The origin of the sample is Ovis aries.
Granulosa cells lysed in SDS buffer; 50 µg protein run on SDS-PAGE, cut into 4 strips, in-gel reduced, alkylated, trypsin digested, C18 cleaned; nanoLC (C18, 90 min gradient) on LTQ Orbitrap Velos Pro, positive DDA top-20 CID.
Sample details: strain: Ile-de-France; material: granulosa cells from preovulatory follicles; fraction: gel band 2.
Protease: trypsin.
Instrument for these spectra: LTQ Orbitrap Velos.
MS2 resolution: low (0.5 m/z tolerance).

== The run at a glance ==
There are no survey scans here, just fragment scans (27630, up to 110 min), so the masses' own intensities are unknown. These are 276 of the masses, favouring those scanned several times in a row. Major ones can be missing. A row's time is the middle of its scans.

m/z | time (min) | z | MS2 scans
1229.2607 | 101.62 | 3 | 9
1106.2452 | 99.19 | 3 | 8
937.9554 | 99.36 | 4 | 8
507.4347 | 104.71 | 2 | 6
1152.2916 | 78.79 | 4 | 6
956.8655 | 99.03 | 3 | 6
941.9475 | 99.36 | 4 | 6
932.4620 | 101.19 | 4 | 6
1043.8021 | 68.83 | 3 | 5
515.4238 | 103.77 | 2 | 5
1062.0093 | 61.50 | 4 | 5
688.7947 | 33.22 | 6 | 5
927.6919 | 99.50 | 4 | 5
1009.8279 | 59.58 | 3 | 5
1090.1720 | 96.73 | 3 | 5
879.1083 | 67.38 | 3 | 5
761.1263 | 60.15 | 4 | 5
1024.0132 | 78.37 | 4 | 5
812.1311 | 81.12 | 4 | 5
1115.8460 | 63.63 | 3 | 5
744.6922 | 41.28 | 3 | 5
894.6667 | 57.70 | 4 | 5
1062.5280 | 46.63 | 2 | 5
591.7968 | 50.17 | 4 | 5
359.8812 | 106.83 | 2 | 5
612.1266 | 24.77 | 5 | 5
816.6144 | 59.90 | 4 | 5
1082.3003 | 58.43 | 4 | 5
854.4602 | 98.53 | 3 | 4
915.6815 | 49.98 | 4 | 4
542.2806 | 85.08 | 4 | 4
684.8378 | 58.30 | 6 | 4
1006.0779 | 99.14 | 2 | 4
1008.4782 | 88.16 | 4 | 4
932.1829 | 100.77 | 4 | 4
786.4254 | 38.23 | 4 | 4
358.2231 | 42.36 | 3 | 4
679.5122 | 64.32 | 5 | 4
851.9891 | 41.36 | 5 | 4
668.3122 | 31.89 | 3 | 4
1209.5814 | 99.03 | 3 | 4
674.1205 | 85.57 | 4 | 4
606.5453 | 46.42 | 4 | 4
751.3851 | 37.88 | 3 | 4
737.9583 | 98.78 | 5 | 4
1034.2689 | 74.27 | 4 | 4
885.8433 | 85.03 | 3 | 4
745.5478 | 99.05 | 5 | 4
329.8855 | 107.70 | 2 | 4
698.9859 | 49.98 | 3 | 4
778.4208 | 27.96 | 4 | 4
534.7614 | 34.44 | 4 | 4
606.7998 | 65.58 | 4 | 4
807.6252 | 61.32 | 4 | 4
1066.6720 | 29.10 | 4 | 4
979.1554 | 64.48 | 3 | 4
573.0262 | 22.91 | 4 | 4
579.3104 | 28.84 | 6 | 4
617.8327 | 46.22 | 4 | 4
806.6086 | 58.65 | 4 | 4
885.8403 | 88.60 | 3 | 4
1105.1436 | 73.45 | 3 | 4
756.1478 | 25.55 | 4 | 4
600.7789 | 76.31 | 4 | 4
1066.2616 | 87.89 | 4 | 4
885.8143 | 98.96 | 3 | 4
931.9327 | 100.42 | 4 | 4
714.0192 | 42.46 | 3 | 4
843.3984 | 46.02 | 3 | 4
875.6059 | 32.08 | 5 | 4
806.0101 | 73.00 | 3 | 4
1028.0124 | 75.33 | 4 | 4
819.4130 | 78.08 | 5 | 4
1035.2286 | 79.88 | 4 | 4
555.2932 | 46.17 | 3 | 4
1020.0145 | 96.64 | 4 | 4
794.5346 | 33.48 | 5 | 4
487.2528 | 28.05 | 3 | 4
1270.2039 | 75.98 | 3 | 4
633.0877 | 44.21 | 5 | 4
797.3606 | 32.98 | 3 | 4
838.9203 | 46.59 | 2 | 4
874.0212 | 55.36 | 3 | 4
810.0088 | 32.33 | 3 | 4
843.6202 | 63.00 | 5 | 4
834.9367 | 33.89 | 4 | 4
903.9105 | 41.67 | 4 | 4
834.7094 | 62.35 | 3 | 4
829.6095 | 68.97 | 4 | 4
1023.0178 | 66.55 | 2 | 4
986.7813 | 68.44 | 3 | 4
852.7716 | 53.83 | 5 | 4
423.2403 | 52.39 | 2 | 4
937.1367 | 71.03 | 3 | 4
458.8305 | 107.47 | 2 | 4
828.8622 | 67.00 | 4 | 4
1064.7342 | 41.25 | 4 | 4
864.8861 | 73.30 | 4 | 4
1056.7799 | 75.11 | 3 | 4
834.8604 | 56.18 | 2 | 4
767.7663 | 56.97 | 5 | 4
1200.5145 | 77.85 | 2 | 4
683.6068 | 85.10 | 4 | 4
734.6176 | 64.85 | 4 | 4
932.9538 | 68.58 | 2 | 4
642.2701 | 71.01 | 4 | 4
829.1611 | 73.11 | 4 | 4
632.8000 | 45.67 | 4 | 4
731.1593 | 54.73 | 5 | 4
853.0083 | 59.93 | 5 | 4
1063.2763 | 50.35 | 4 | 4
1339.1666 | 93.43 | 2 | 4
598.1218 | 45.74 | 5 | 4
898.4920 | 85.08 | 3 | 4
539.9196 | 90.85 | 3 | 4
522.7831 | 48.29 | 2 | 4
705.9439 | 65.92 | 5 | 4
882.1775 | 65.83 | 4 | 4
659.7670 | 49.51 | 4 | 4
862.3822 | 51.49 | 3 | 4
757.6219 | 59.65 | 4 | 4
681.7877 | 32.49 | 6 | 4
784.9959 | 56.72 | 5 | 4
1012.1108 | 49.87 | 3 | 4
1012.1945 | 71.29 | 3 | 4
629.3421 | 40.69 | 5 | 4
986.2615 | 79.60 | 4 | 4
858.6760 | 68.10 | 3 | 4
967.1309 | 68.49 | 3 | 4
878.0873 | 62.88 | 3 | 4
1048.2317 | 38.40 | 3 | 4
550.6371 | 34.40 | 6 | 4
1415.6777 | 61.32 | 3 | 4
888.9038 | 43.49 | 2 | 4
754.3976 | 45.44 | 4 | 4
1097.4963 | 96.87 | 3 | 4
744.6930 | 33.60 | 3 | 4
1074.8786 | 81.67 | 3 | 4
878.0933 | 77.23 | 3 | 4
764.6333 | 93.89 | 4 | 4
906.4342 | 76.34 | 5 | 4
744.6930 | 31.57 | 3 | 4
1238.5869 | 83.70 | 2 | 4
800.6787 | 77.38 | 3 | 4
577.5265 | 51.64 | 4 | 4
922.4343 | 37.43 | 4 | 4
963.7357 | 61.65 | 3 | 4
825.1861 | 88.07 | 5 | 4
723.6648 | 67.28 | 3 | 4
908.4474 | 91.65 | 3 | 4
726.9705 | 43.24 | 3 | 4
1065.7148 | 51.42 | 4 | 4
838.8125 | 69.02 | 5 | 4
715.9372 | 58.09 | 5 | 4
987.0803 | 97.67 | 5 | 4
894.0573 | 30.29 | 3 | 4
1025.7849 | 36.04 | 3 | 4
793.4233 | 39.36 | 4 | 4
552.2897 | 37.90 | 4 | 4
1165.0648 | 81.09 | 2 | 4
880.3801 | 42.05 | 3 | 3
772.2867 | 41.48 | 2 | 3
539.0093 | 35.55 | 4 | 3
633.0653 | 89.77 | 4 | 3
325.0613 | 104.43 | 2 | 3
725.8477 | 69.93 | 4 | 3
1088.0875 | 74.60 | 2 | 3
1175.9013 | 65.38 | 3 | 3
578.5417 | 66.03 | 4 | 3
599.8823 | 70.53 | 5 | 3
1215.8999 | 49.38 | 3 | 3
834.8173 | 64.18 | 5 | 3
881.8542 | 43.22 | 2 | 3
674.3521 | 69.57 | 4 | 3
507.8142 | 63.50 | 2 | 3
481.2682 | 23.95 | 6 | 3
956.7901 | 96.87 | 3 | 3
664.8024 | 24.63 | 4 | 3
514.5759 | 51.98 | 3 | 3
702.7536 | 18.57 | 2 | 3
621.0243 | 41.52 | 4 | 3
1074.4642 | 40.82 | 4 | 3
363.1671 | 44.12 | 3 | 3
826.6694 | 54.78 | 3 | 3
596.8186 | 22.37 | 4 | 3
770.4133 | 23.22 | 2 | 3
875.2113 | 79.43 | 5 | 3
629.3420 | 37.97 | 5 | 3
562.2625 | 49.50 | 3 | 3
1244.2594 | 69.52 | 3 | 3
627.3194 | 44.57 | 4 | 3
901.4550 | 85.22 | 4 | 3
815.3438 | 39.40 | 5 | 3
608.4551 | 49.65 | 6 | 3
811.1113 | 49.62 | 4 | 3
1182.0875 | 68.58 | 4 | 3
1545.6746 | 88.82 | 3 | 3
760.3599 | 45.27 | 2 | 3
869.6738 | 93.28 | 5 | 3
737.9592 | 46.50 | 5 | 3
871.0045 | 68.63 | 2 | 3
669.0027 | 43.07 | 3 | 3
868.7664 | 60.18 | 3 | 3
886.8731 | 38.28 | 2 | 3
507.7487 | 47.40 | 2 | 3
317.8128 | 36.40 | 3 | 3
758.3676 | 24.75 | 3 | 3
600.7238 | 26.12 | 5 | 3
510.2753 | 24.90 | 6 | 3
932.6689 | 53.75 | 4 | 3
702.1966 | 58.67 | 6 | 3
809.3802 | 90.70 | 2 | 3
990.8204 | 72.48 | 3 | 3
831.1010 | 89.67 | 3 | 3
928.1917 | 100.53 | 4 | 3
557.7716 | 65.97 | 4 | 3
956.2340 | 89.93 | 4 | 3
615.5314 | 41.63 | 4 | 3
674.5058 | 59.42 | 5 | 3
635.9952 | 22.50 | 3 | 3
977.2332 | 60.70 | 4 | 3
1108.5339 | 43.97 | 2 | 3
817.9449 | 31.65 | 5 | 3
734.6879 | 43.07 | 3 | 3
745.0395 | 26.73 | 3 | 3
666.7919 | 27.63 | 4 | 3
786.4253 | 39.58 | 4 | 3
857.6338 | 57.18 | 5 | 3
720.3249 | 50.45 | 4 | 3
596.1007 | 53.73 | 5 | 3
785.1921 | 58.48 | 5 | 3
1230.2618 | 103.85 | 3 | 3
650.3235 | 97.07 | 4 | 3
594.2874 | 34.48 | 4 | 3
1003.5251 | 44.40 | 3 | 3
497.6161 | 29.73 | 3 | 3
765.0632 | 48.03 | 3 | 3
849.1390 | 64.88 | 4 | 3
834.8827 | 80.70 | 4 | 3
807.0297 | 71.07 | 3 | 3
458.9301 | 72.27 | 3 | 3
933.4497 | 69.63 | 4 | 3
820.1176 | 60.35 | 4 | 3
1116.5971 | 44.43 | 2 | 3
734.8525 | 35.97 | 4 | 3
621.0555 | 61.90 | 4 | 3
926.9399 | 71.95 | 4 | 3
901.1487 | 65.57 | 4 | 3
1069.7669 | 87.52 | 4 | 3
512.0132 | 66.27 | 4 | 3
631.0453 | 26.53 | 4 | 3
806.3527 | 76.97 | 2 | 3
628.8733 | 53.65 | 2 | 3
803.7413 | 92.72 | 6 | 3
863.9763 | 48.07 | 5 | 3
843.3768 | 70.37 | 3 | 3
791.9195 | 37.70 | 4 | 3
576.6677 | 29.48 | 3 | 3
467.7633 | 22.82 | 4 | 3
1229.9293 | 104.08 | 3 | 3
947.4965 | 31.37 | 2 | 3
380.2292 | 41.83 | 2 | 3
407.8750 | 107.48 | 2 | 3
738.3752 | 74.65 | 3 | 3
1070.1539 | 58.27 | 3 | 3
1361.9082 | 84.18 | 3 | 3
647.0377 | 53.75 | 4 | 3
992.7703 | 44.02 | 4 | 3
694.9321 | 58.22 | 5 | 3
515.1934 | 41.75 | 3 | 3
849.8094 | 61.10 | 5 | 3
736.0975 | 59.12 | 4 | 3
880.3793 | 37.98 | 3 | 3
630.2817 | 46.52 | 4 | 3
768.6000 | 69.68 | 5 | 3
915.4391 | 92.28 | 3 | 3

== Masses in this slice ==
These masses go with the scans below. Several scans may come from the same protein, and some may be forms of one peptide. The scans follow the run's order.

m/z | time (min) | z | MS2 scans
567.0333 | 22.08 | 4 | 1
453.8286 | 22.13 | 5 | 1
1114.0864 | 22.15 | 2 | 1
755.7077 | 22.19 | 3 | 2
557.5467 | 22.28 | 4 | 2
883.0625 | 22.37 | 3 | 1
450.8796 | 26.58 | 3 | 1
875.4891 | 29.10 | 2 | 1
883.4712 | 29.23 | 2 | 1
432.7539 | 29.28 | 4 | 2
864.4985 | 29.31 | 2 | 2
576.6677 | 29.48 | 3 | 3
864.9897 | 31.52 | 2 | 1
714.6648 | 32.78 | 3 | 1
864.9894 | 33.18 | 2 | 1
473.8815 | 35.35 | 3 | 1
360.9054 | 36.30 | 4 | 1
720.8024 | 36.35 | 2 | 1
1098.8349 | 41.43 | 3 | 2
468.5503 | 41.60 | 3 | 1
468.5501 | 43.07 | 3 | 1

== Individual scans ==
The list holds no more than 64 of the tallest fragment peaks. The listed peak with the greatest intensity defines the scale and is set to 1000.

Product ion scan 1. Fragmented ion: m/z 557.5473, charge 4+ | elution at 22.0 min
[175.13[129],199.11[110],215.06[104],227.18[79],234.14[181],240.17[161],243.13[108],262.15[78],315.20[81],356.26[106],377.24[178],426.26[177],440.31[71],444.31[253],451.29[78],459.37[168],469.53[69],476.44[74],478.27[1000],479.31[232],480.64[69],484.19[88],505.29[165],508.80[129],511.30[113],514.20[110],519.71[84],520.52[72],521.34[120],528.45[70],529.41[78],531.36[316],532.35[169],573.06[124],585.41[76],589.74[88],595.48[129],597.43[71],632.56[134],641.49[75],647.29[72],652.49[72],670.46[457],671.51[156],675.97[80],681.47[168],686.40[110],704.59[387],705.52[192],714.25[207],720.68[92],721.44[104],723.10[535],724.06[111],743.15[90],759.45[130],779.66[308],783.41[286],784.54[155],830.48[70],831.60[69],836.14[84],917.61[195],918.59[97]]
Interpretation: GEKELLIGNEKVSSGHATTTR - confident, 99%
Peaks accounted for:
y1+ 175.13
y3+ 377.24
y4+ 478.27
y6+ 686.40
y8+ 830.48
y9++ 459.37
y10++ 508.80
y11++ 573.06
y14++ 723.10
y15++ 779.66
y16++ 836.14
b3+ 315.20
b4+ 444.31
b6+ 670.46
b7+ 783.41
b14++ 743.15
y5-H2O+ 531.36
b4-H2O+ 426.26
b6-H2O+ 652.49
b11-H2O++ 597.43
a5+ 529.41
y4+ isotope 479.31
b6+ isotope 671.51
b7+ isotope 784.54

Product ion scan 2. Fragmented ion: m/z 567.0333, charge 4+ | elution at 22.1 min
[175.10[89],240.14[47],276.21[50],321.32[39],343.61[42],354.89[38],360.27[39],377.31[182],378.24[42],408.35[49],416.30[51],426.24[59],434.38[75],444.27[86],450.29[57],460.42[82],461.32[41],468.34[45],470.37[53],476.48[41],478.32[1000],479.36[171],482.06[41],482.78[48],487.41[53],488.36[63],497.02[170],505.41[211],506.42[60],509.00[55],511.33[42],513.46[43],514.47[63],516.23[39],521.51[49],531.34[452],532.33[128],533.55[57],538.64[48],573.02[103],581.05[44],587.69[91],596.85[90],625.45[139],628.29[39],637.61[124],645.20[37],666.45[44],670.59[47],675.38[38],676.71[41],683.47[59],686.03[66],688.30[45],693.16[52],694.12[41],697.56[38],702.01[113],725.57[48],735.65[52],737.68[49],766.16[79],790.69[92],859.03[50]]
Compared with scan 1, the neutral mass is about 37.94 Da heavier. Recurring here: scan 1's y1+, y3+, y4+ and y11++. Shifted by that mass: that scan's b4+ to 482.06.
Interpretation: GEKELLIGNEKVSSGHATTTR plus a calcium ion in place of two protons (+37.947 Da), site not determined - probable, 90%
Peaks accounted for:
y1+ 175.10
y2+ 276.21
y3+ 377.31
y4+ 478.32
y11++ 573.02
y12++ 637.61
b4+ 482.06
b9++ 497.02
b11++ 625.45
b15++ 790.69
b17+++ 596.85
y4-H2O+ 460.42
y5-H2O+ 531.34
y3+ isotope 378.24
y4+ isotope 479.36
y5-H2O+ isotope 532.33

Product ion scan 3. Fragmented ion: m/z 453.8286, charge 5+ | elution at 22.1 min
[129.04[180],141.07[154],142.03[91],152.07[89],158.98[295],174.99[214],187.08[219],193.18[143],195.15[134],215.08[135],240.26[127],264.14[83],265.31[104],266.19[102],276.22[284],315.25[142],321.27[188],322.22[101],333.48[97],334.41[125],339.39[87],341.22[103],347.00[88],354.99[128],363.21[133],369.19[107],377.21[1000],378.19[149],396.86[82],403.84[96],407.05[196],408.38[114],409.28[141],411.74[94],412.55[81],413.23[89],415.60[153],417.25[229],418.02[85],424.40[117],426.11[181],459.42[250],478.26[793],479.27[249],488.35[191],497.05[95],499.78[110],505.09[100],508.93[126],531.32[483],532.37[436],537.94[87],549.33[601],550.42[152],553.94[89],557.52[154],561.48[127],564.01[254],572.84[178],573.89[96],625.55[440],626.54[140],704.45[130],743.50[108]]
Interpretation: none found

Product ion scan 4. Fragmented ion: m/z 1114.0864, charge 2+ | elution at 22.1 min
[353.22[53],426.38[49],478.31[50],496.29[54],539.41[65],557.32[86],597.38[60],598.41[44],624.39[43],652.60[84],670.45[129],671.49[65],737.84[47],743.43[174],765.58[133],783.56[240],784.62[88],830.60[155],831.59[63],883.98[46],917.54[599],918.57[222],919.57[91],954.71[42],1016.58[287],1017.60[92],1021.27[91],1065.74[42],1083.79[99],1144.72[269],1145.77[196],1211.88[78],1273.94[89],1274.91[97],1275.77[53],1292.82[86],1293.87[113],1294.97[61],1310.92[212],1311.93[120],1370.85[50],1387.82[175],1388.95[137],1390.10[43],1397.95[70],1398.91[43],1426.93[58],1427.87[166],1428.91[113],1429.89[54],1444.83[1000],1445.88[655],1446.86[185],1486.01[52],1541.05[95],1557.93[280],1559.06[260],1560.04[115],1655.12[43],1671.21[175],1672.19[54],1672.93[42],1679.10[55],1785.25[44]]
Same neutral mass as scan 1, in a different charge state and at about the same time. Shared peaks include that scan's b6+, b7+, y4+ and y8+.
Interpretation: GEKELLIGNEKVSSGHATTTR - confident, 99%
Peaks accounted for:
y4+ 478.31
y7+ 743.43
y8+ 830.60
y9+ 917.54
y10+ 1016.58
y11+ 1144.72
y12+ 1273.94
y13+ 1387.82
y14+ 1444.83
y15+ 1557.93
y19++ 1021.27
b5+ 557.32
b6+ 670.45
b7+ 783.56
b9+ 954.71
b10+ 1083.79
b11+ 1211.88
b12+ 1310.92
b13+ 1397.95
b16+ 1679.10
y13-NH3+ 1370.85
y14-H2O+ 1426.93
y14-NH3+ 1427.87
b4-H2O+ 426.38
b5-H2O+ 539.41
b6-H2O+ 652.60
b7-H2O+ 765.58
b10-H2O+ 1065.74
b12-H2O+ 1292.82
b12-NH3+ 1293.87
b6+ isotope 671.49
b7+ isotope 784.62
y8+ isotope 831.59
y9+ isotope 918.57
y10+ isotope 1017.60
y11+ isotope 1145.77
b12-NH3+ isotope 1294.97
b12+ isotope 1311.93
y13+ isotope 1388.95
b13+ isotope 1398.91
y14-NH3+ isotope 1428.91
y14+ isotope 1445.88
y15+ isotope 1559.06

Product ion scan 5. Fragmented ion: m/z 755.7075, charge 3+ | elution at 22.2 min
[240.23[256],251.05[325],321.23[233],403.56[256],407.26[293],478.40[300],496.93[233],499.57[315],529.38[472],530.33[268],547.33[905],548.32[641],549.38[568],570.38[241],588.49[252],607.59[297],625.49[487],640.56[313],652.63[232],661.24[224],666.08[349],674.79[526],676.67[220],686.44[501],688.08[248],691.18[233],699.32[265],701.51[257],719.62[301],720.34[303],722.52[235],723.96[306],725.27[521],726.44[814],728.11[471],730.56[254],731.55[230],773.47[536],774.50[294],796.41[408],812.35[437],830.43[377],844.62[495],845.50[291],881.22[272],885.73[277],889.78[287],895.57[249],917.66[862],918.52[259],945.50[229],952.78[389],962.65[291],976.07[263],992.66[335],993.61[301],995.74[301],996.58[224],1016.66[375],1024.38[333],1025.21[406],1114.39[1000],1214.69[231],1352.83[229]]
Interpretation: no peptide assigned

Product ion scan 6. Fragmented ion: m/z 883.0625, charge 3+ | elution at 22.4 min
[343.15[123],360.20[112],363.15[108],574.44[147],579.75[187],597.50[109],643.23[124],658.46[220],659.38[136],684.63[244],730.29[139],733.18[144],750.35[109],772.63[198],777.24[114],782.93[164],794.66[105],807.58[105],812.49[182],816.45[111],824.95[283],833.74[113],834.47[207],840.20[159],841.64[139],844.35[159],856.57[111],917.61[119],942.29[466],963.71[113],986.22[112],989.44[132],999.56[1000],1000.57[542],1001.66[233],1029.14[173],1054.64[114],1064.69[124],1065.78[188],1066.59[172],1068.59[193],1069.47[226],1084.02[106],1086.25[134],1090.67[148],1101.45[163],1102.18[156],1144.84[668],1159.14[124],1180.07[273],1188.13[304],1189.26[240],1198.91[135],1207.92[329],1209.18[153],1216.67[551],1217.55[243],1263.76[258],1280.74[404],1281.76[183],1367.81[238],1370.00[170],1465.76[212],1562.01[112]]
Interpretation: NTGSSGSSSFRPDSSGHGGNIRPSSPD - confident, 99%
Peaks accounted for:
y6+ 658.46
y10+ 999.56
y12++ 597.50
y17+++ 579.75
y18++ 942.29
y20++ 1029.14
y22++ 1101.45
y23++ 1144.84
y24++ 1188.13
y25++ 1216.67
b4+ 360.20
b11+ 1068.59
b17++ 824.95
b25++ 1209.18
y25-H2O++ 1207.92
y14++ or b14++ 684.63
y13+ or b13+ 1280.74
y14+ or b14+ 1367.81
y10+ isotope 1000.57

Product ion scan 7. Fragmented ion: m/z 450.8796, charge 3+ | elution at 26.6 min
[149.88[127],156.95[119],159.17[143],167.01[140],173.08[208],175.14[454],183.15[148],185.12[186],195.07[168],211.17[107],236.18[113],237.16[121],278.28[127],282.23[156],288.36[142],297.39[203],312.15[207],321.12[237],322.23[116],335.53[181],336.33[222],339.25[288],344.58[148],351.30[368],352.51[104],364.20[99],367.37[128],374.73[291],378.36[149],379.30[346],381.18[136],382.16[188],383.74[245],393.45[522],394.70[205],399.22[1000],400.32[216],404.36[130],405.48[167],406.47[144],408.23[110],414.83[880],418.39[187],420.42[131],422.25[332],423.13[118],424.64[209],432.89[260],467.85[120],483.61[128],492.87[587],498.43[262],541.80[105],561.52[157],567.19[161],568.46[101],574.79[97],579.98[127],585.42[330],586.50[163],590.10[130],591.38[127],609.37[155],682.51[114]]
Interpretation: GDGHARGDSVSHR - confident, 99%
Peaks accounted for:
y1+ 175.14
y2+ 312.15
y3+ 399.22
y5+ 585.42
y7++ 379.30
y9++ 492.87
y10++ 561.52
y11++ 590.10
b2+ 173.08
b8++ 383.74
y3-H2O+ 381.18
y3-NH3+ 382.16
y3+ isotope 400.32
y5+ isotope 586.50

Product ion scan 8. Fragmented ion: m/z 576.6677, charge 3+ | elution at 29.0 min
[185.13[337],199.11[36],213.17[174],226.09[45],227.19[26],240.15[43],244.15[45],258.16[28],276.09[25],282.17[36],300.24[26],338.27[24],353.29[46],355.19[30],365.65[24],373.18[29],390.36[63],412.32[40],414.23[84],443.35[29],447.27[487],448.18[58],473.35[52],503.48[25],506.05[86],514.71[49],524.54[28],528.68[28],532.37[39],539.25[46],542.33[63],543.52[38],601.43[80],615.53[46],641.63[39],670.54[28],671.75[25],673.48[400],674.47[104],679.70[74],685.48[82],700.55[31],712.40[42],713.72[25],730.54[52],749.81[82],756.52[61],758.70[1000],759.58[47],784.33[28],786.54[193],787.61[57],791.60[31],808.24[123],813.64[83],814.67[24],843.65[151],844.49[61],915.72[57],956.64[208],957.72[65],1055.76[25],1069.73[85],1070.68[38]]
Interpretation: LVSAKGEKELLIGNEK - confident, 99%
Peaks accounted for:
y3+ 390.36
y4+ 447.27
y6+ 673.48
y7+ 786.54
y8+ 915.72
y11++ 615.53
y14++ 758.70
y14+++ 506.05
y15++ 808.24
b2+ 213.17
b3+ 300.24
b7+ 685.48
b8+ 813.64
b10+ 1055.76
b12++ 641.63
b15++ 791.60
y5-H2O+ 542.33
b4-H2O+ 353.29
a2+ 185.13
y14-H2O++ or y14-NH3++ 749.81
y4+ isotope 448.18
y6+ isotope 674.47
y7+ isotope 787.61
b8+ isotope 814.67

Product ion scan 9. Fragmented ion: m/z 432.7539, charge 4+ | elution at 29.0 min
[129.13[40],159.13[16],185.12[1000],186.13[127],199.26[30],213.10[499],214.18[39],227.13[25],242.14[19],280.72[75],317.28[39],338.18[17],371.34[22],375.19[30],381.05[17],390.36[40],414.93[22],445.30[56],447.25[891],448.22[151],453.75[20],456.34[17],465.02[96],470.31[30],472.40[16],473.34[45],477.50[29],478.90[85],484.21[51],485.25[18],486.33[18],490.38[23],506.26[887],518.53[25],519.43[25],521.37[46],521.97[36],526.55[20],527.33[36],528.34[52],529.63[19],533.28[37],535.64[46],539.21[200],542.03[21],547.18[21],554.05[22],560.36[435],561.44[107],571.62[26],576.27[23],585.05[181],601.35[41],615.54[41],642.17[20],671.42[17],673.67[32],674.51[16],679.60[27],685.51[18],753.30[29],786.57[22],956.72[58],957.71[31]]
Same neutral mass as scan 8, at another charge and at about the same time. Shared peaks include scan 8's b2+, y4+, y7+, y11++ and y14+++.
Interpretation: LVSAKGEKELLIGNEK - confident, 99%
Peaks accounted for:
y4+ 447.25
y5+ 560.36
y7+ 786.57
y11++ 615.54
y12++ 679.60
y14+++ 506.26
b2+ 213.10
b4+ 371.34
b11++ 585.05
y1-H2O+ 129.13
a2+ 185.12
y15+++ or b6-NH3+ 539.21
y4+ isotope 448.22
y5+ isotope 561.44

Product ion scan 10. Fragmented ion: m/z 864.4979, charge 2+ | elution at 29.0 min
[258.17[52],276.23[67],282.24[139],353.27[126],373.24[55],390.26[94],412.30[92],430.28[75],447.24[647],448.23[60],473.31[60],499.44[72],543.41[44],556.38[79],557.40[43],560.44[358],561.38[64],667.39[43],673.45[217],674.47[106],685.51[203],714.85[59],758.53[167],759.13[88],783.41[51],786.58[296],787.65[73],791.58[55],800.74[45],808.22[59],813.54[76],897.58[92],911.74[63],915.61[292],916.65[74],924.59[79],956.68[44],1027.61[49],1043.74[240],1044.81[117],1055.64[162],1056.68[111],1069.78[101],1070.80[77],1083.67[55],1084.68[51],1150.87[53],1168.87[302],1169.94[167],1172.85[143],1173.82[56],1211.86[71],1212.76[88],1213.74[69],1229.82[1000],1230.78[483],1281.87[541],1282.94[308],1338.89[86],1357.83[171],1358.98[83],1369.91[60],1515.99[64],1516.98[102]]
Same neutral mass as scan 8, at another charge and at about the same time. Shared peaks include that scan's b15++, y3+, y4+, y6+, y7+, y8+, y14++ and y15++.
Interpretation: LVSAKGEKELLIGNEK - confident, 99%
Peaks accounted for:
y2+ 276.23
y3+ 390.26
y4+ 447.24
y5+ 560.44
y6+ 673.45
y7+ 786.58
y8+ 915.61
y9+ 1043.74
y10+ 1172.85
y11+ 1229.82
y12+ 1357.83
y14+ 1515.99
y14++ 758.53
y15++ 808.22
b5+ 499.44
b6+ 556.38
b7+ 685.51
b8+ 813.54
b10+ 1055.64
b11+ 1168.87
b12+ 1281.87
b13+ 1338.89
b15++ 791.58
y2-H2O+ 258.17
y3-NH3+ 373.24
y4-NH3+ 430.28
y5-NH3+ 543.41
y8-H2O+ 897.58
y11-H2O+ 1211.86
y11-NH3+ 1212.76
b3-H2O+ 282.24
b4-H2O+ 353.27
b7-H2O+ 667.39
b9-H2O+ 924.59
b11-H2O+ 1150.87
a10+ 1027.61
y4+ isotope 448.23
y5+ isotope 561.38
y6+ isotope 674.47
y7+ isotope 787.65
y8+ isotope 916.65
y9+ isotope 1044.81
b10+ isotope 1056.68
b11+ isotope 1169.94
y10+ isotope 1173.82
y11-NH3+ isotope 1213.74
y11+ isotope 1230.78
b12+ isotope 1282.94
y12+ isotope 1358.98

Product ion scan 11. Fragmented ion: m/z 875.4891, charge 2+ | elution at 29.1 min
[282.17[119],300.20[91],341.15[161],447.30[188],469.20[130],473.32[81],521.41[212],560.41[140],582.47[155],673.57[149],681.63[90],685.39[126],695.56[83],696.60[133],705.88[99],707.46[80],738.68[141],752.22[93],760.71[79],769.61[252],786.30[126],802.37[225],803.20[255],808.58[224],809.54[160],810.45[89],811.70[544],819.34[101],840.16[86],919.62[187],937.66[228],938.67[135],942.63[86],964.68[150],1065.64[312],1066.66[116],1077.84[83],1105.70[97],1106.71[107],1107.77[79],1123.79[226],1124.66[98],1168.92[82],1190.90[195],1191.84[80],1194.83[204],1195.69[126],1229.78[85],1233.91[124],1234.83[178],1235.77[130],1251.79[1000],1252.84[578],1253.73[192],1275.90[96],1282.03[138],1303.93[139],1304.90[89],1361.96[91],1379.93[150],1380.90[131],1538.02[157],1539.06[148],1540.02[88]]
Against scan 8, the neutral mass is about 21.98 Da heavier. The peaks in common include that scan's y4+ and y6+. Moved by the same mass, divided by the ion's charge: that scan's b10+ to 1077.84, y8+ to 937.66, y15++ to 819.34.
Interpretation: LVSAKGEKELLIGNEK plus a sodium ion in place of a proton (+21.982 Da), site not determined - probable, 90%
Peaks accounted for:
y4+ 447.30
y5+ 560.41
y6+ 673.57
y8+ 937.66
y9+ 1065.64
y10+ 1194.83
y11+ 1251.79
y12+ 1379.93
y14+ 1538.02
y15++ 819.34
b9+ 964.68
b10+ 1077.84
b11+ 1190.90
b12+ 1303.93
y8-H2O+ 919.62
y11-NH3+ 1234.83
y14-H2O++ 760.71
a12+ 1275.90
y7-NH3+ or y14++ 769.61
y8+ isotope 938.67
y9+ isotope 1066.66
b11+ isotope 1191.84
y10+ isotope 1195.69
y11-NH3+ isotope 1235.77
y11+ isotope 1252.84
b12+ isotope 1304.90
y12+ isotope 1380.90
y14+ isotope 1539.06

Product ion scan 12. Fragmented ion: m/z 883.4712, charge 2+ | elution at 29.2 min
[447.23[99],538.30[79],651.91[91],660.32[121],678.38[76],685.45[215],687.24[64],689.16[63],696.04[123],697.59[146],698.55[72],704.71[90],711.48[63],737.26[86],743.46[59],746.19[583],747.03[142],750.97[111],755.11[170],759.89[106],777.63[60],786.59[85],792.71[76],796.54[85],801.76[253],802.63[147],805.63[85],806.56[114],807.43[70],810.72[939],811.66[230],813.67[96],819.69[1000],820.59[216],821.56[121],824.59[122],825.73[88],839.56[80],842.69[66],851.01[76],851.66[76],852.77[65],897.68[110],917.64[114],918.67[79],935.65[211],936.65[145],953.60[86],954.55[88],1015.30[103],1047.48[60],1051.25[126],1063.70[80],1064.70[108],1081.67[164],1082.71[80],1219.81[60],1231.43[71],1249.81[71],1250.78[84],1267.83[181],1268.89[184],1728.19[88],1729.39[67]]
Compared with scan 8, this peptide measures about 37.95 Da heavier. The peaks in common include scan 8's b7+, b8+, y4+ and y7+. Shifted by that mass, divided by the ion's charge: that scan's b15++ to 810.72, y8+ to 953.60, y14++ to 777.63.
Interpretation: LVSAKGEKELLIGNEK with a calcium ion in place of two protons (+37.947 Da) (unlocalised) - probable, 90%
Peaks accounted for:
y4+ 447.23
y7+ 786.59
y8+ 953.60
y9+ 1081.67
y11+ 1267.83
y14++ 777.63
b7+ 685.45
b8+ 813.67
b14++ 746.19
b15++ 810.72
y9-H2O+ 1063.70
y9-NH3+ 1064.70
y11-H2O+ 1249.81
y11-NH3+ 1250.78
b6-H2O+ 538.30
b8-NH3+ 796.54
y9+ isotope 1082.71

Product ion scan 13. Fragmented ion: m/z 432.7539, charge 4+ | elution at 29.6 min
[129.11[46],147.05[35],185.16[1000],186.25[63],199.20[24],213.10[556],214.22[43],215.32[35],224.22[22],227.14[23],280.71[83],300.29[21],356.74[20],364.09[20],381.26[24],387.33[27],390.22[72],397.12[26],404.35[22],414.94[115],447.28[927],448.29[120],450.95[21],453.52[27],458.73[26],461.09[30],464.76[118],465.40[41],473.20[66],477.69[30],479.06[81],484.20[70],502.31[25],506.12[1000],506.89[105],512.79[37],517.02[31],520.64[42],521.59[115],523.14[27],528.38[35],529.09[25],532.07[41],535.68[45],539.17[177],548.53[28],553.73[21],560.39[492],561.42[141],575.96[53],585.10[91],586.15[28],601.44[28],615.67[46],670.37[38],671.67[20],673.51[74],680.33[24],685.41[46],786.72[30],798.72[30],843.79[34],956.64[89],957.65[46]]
Same precursor as scan 9. Recurring here: that scan's b2+, b11++, y4+, y5+ and y14+++.
Interpretation: LVSAKGEKELLIGNEK - confident, 99%
Peaks accounted for:
y3+ 390.22
y4+ 447.28
y5+ 560.39
y5++ 280.71
y6+ 673.51
y14+++ 506.12
y15+++ 539.17
b2+ 213.10
b3+ 300.29
b7+ 685.41
b11++ 585.10
y1-H2O+ 129.11
a2+ 185.16
y4+ isotope 448.29
y5+ isotope 561.42

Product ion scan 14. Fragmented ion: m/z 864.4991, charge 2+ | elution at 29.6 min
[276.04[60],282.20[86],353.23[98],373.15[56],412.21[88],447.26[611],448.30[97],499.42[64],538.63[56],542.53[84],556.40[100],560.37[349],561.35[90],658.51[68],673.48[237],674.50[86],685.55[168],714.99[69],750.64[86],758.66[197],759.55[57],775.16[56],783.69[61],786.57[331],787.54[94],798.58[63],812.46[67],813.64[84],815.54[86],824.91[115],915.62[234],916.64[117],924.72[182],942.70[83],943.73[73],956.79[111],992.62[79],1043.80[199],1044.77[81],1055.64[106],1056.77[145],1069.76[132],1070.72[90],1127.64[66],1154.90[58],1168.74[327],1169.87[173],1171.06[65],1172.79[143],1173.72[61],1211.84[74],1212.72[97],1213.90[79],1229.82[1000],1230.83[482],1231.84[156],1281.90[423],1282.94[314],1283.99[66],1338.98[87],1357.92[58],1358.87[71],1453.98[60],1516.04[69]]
Same neutral mass as scan 8, in a different charge state. Shared peaks include that scan's b7+, b8+, b10+, y4+, y6+, y7+, y8+ and y14++.
Interpretation: LVSAKGEKELLIGNEK - confident, 99%
Peaks accounted for:
y4+ 447.26
y5+ 560.37
y6+ 673.48
y7+ 786.57
y8+ 915.62
y9+ 1043.80
y10+ 1172.79
y11+ 1229.82
y12+ 1357.92
y13++ 714.99
y14+ 1516.04
y14++ 758.66
b5+ 499.42
b6+ 556.40
b7+ 685.55
b8+ 813.64
b9+ 942.70
b10+ 1055.64
b11+ 1168.74
b12+ 1281.90
b13+ 1338.98
y11-H2O+ 1211.84
y11-NH3+ 1212.72
b3-H2O+ 282.20
b4-H2O+ 353.23
y4+ isotope 448.30
y5+ isotope 561.35
y6+ isotope 674.50
y7+ isotope 787.54
y8+ isotope 916.64
y9+ isotope 1044.77
b11+ isotope 1169.87
y10+ isotope 1173.72
y11-NH3+ isotope 1213.90
y11+ isotope 1230.83
b12+ isotope 1282.94

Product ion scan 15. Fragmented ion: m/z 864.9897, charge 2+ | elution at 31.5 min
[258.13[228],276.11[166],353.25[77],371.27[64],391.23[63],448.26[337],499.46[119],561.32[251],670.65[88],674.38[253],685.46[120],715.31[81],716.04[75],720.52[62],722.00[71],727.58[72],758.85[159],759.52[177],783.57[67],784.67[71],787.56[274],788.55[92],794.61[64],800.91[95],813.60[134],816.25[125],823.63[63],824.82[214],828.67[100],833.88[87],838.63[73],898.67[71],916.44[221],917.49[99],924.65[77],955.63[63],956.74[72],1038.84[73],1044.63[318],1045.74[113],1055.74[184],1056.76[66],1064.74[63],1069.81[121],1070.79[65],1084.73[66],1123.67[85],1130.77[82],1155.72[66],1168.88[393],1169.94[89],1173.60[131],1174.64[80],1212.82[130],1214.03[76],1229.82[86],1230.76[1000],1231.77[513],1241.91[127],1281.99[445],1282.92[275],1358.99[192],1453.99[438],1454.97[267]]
Relative to scan 14, this peptide measures about 0.98 Da heavier. Shared peaks include scan 14's b5+, b7+, b8+, b10+, b11+ and b12+.
Interpretation: LVSAKGEKELLIGN[+0.9840]EK - confident, 99%
Peaks accounted for:
y2+ 276.11
y3+ 391.23
y4+ 448.26
y5+ 561.32
y6+ 674.38
y7+ 787.56
y8+ 916.44
y9+ 1044.63
y10+ 1173.60
y11+ 1230.76
y12+ 1358.99
b4+ 371.27
b5+ 499.46
b7+ 685.46
b8+ 813.60
b10+ 1055.74
b11+ 1168.88
b12+ 1281.99
b14+ 1453.99
b14++ 727.58
y2-H2O+ 258.13
y8-H2O+ 898.67
y10-H2O+ 1155.72
y11-H2O+ 1212.82
b4-H2O+ 353.25
b9-H2O+ 924.65
b10-NH3+ 1038.84
y7+ isotope 788.55
y8+ isotope 917.49
y9+ isotope 1045.74
b10+ isotope 1056.76
b11+ isotope 1169.94
y10+ isotope 1174.64
y11+ isotope 1231.77
b12+ isotope 1282.92
b14+ isotope 1454.97

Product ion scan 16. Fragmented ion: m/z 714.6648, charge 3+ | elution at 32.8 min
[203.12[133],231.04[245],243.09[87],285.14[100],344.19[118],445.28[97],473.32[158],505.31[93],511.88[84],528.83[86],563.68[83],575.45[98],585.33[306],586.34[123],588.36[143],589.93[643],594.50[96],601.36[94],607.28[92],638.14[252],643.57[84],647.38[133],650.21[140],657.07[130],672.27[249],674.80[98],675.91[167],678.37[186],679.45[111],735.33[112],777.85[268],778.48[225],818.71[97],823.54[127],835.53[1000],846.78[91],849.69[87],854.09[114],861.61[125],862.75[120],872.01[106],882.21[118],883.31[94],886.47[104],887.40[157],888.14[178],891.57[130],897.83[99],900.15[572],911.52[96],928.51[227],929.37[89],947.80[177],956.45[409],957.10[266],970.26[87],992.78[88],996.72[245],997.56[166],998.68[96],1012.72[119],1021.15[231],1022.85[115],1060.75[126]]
Interpretation: MVLEN[+0.9840]FGGDGHARGDSVSHR - confident, 98%
Peaks accounted for:
y5+ 585.33
y11++ 589.93
y12++ 647.38
y13++ 675.91
y15++ 777.85
y16++ 835.53
y17++ 900.15
y18++ 956.45
b2+ 231.04
b3+ 344.19
b4+ 473.32
b5+ 588.36
b6+ 735.33
a2+ 203.12
y5+ isotope 586.34

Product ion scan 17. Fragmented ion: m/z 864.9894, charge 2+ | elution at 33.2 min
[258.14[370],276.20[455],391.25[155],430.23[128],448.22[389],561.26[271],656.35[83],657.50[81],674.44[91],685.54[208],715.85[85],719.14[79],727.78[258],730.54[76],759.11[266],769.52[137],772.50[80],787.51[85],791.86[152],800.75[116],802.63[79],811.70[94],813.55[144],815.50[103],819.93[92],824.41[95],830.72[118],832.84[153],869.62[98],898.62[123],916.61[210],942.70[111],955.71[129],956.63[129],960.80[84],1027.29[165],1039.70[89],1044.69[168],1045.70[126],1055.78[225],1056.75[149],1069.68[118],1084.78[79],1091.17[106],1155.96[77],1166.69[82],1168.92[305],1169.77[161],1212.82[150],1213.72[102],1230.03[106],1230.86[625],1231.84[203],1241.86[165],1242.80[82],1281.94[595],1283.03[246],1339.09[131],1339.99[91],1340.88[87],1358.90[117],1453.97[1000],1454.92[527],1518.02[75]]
Same precursor as scan 15, but 2 min later. Recurring here: scan 15's y4+, y5+, y6+, y7+, y8+, y9+, y11+ and y12+.
Interpretation: LVSAKGEKELLIGN[+0.9840]EK - confident, 98%
Peaks accounted for:
y2+ 276.20
y3+ 391.25
y4+ 448.22
y5+ 561.26
y6+ 674.44
y7+ 787.51
y8+ 916.61
y9+ 1044.69
y11+ 1230.86
y12+ 1358.90
y13++ 715.85
y14++ 759.11
b7+ 685.54
b8+ 813.55
b9+ 942.70
b10+ 1055.78
b11+ 1168.92
b12+ 1281.94
b13+ 1339.09
b14+ 1453.97
b14++ 727.78
y4-H2O+ 430.23
y7-H2O+ 769.52
y8-H2O+ 898.62
y10-H2O+ 1155.96
y11-H2O+ 1212.82
y9+ isotope 1045.70
b10+ isotope 1056.75
b11+ isotope 1169.77
y11-H2O+ isotope 1213.72
y11+ isotope 1231.84
b12+ isotope 1283.03
b13+ isotope 1339.99
b14+ isotope 1454.92

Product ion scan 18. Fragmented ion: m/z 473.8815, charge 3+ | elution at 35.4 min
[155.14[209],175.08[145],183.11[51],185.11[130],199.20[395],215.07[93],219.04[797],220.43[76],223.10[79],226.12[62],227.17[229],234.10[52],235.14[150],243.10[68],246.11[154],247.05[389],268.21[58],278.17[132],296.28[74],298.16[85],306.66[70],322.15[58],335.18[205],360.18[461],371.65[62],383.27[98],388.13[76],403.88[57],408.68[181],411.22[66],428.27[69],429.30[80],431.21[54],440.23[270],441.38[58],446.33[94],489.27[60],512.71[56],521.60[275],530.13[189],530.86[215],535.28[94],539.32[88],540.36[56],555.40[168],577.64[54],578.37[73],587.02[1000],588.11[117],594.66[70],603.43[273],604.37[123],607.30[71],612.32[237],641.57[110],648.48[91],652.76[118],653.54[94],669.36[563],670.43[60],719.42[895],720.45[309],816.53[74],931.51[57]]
Interpretation: M[+15.9949]VLEN[+0.9840]FGGDGHAR - confident, 98%
Peaks accounted for:
y1+ 175.08
y2+ 246.11
y3+ 383.27
y4+ 440.23
y5+ 555.40
y5++ 278.17
y6+ 612.32
y6++ 306.66
y7+ 669.36
y7++ 335.18
y8++ 408.68
y9+ 931.51
y10++ 530.86
b2+ 247.05
b3+ 360.18
b4+ 489.27
a2+ 219.04
y4+ isotope 441.38
y7+ isotope 670.43

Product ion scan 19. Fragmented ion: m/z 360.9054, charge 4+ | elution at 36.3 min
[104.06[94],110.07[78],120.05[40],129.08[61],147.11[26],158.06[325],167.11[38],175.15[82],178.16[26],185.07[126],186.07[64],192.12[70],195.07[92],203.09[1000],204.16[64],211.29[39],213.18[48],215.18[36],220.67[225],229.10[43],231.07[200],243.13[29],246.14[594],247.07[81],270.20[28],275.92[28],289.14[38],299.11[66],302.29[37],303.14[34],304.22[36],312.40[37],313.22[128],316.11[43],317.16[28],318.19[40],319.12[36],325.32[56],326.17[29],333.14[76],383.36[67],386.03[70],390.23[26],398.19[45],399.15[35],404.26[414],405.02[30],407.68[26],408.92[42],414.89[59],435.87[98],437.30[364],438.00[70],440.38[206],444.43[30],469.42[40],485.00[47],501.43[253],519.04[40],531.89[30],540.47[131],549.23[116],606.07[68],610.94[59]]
Relative to scan 18, the neutral mass is about 20.97 Da heavier. Recurring here: that scan's y1+, y2+, y3+ and y4+.
Interpretation: MVLENFGGDGHAR, carrying a calcium ion in place of two protons (+37.947 Da) at an undetermined site - probable, 90%
Peaks accounted for:
y1+ 175.15
y2+ 246.14
y3+ 383.36
y4+ 440.38
y4++ 220.67
y10++ 549.23
y11+++ 404.26
y12+++ 437.30
b2+ 231.07
b5++ 313.22
b9++ 501.43
y10-H2O++ 540.47
a2+ 203.09
immonium M 104.06
immonium H 110.07
immonium F 120.05

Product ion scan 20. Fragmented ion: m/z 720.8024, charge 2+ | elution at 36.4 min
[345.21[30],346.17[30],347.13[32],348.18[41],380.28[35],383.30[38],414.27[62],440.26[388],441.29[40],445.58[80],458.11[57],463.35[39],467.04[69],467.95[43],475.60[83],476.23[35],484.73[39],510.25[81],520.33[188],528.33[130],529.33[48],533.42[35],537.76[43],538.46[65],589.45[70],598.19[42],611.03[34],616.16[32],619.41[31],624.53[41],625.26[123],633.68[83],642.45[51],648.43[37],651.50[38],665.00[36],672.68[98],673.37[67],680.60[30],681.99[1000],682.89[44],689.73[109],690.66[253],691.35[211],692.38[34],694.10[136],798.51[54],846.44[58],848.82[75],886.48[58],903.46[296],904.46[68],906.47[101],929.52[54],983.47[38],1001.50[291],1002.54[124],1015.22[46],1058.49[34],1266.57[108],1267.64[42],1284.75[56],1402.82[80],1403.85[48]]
Interpretation: MVLENFGGDGHAR, carrying a calcium ion in place of two protons (+37.947 Da) at an undetermined site - probable, 90%
Peaks accounted for:
y3+ 383.30
y4+ 440.26
b5+ 625.26
b8+ 886.48
b9+ 1001.50
b10+ 1058.49
b12+ 1266.57
y8-H2O+ 798.51
b9-H2O+ 983.47
y4+ isotope 441.29
b9+ isotope 1002.54
b12+ isotope 1267.64

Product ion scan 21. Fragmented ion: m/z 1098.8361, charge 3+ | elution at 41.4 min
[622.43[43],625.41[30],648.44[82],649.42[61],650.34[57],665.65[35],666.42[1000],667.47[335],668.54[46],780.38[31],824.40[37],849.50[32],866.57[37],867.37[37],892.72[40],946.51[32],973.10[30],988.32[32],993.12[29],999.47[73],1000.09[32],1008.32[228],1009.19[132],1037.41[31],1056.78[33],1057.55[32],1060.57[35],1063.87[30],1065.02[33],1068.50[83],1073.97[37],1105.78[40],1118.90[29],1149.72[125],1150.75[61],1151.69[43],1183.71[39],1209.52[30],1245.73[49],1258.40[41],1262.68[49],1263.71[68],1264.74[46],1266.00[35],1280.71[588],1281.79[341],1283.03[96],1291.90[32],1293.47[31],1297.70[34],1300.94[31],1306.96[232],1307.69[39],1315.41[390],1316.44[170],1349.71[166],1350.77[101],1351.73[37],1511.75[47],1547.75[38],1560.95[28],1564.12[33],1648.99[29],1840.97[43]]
Interpretation: NTGSSGSSSFRPDSSGHGGNIRPSSPDWGTFR - probable, 90%
Peaks accounted for:
y5+ 666.42
y10+ 1149.72
y16++ 892.72
y17+ 1840.97
y19++ 1008.32
y23++ 1266.00
b11+ 1068.50
b13+ 1280.71
b27++ 1315.41
b31++ 1560.95
y5-H2O+ 648.44
b13-H2O+ 1262.68
b13-NH3+ 1263.71
b14-H2O+ 1349.71
y5+ isotope 667.47
y10+ isotope 1150.75
b13-NH3+ isotope 1264.74
b13+ isotope 1281.79
b14-H2O+ isotope 1350.77

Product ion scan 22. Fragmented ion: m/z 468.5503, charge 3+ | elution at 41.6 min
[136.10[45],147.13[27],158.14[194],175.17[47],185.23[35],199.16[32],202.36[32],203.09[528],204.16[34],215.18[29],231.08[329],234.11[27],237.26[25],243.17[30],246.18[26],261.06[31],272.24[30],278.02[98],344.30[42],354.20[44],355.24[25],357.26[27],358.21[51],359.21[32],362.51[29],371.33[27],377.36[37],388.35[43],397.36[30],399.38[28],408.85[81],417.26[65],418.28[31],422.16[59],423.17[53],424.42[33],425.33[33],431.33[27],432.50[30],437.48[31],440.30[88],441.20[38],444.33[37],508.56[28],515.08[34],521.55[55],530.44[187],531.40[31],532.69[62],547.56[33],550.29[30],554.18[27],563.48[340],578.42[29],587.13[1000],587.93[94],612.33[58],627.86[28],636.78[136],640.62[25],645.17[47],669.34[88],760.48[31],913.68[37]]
Against scan 18, the neutral mass is about 15.99 Da lighter. The peaks in common include that scan's y1+, y2+, y4+, y5++, y6+, y7+ and y8++. Shifted by that mass: that scan's b2+ to 231.08, b3+ to 344.30.
Interpretation: MVLEN[+0.9840]FGGDGHAR - confident, 98%
Peaks accounted for:
y1+ 175.17
y2+ 246.18
y4+ 440.30
y5++ 278.02
y6+ 612.33
y7+ 669.34
y8++ 408.85
y11++ 587.13
y12++ 636.78
b2+ 231.08
b3+ 344.30
y1-NH3+ 158.14
a2+ 203.09

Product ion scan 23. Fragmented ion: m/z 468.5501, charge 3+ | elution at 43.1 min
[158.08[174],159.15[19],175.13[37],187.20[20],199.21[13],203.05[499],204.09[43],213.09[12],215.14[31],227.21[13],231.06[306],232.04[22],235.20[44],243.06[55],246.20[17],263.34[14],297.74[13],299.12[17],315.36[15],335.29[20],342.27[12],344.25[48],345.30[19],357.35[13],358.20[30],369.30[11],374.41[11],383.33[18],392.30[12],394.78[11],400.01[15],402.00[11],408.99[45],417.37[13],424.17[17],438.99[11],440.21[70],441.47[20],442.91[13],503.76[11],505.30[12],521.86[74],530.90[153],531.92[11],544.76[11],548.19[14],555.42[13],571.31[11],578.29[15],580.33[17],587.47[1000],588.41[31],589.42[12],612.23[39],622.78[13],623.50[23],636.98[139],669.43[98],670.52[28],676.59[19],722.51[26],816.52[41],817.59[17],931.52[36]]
The same precursor as scan 22. Recurring here: scan 22's b3+, y1+, y4+, y6+, y7+, y8++, y11++ and y12++.
Interpretation: MVLEN[+0.9840]FGGDGHAR - confident, 98%
Peaks accounted for:
y1+ 175.13
y4+ 440.21
y6+ 612.23
y7+ 669.43
y7++ 335.29
y8+ 816.52
y8++ 408.99
y9+ 931.52
y10++ 530.90
y11++ 587.47
y12++ 636.98
b2+ 231.06
b3+ 344.25
y1-NH3+ 158.08
y10-H2O++ 521.86
a2+ 203.05
y7+ isotope 670.52
y8+ isotope 817.59

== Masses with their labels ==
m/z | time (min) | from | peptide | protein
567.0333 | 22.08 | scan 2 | GEKELLIGNEKVSSGHATTTR with a calcium ion in place of two protons (+37.947 Da); the site is not settled | FGA
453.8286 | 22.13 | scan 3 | not assigned | -
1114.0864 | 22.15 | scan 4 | GEKELLIGNEKVSSGHATTTR | FGA
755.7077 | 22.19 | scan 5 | not assigned | -
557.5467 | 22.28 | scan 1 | GEKELLIGNEKVSSGHATTTR | FGA
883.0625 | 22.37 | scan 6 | NTGSSGSSSFRPDSSGHGGNIRPSSPD | FGA
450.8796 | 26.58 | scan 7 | GDGHARGDSVSHR | FGA
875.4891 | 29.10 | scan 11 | LVSAKGEKELLIGNEK + a sodium ion in place of a proton (+21.982 Da) (site open) | FGA
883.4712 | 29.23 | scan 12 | LVSAKGEKELLIGNEK with a calcium ion in place of two protons (+37.947 Da) (unlocalised) | FGA
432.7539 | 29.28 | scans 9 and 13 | LVSAKGEKELLIGNEK | FGA
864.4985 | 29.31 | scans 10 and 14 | LVSAKGEKELLIGNEK | FGA
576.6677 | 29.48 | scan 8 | LVSAKGEKELLIGNEK | FGA
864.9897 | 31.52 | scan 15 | LVSAKGEKELLIGN[+0.9840]EK | FGA
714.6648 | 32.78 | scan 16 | MVLEN[+0.9840]FGGDGHARGDSVSHR | FGA
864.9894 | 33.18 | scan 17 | LVSAKGEKELLIGN[+0.9840]EK | FGA
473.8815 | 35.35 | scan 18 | M[+15.9949]VLEN[+0.9840]FGGDGHAR | FGA
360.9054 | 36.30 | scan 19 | MVLENFGGDGHAR and a calcium ion in place of two protons (+37.947 Da), position not fixed by the fragments | FGA
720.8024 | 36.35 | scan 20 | MVLENFGGDGHAR with a calcium ion in place of two protons (+37.947 Da) (unlocalised) | FGA
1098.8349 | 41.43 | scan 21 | NTGSSGSSSFRPDSSGHGGNIRPSSPDWGTFR | FGA
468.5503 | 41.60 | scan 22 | MVLEN[+0.9840]FGGDGHAR | FGA
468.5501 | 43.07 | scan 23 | MVLEN[+0.9840]FGGDGHAR | FGA

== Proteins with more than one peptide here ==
- Scans 1, 2, 4, 6, 7, 8, 9, 10, 11, 12, 13, 14, 15, 16, 17, 18, 19, 20, 21, 22 and 23: 7 peptides of Fibrinogen alpha chain (FGA, A0AC11E6W8). These scans cover residues 288-307, 405-436 and 454-479 of its 864 residues.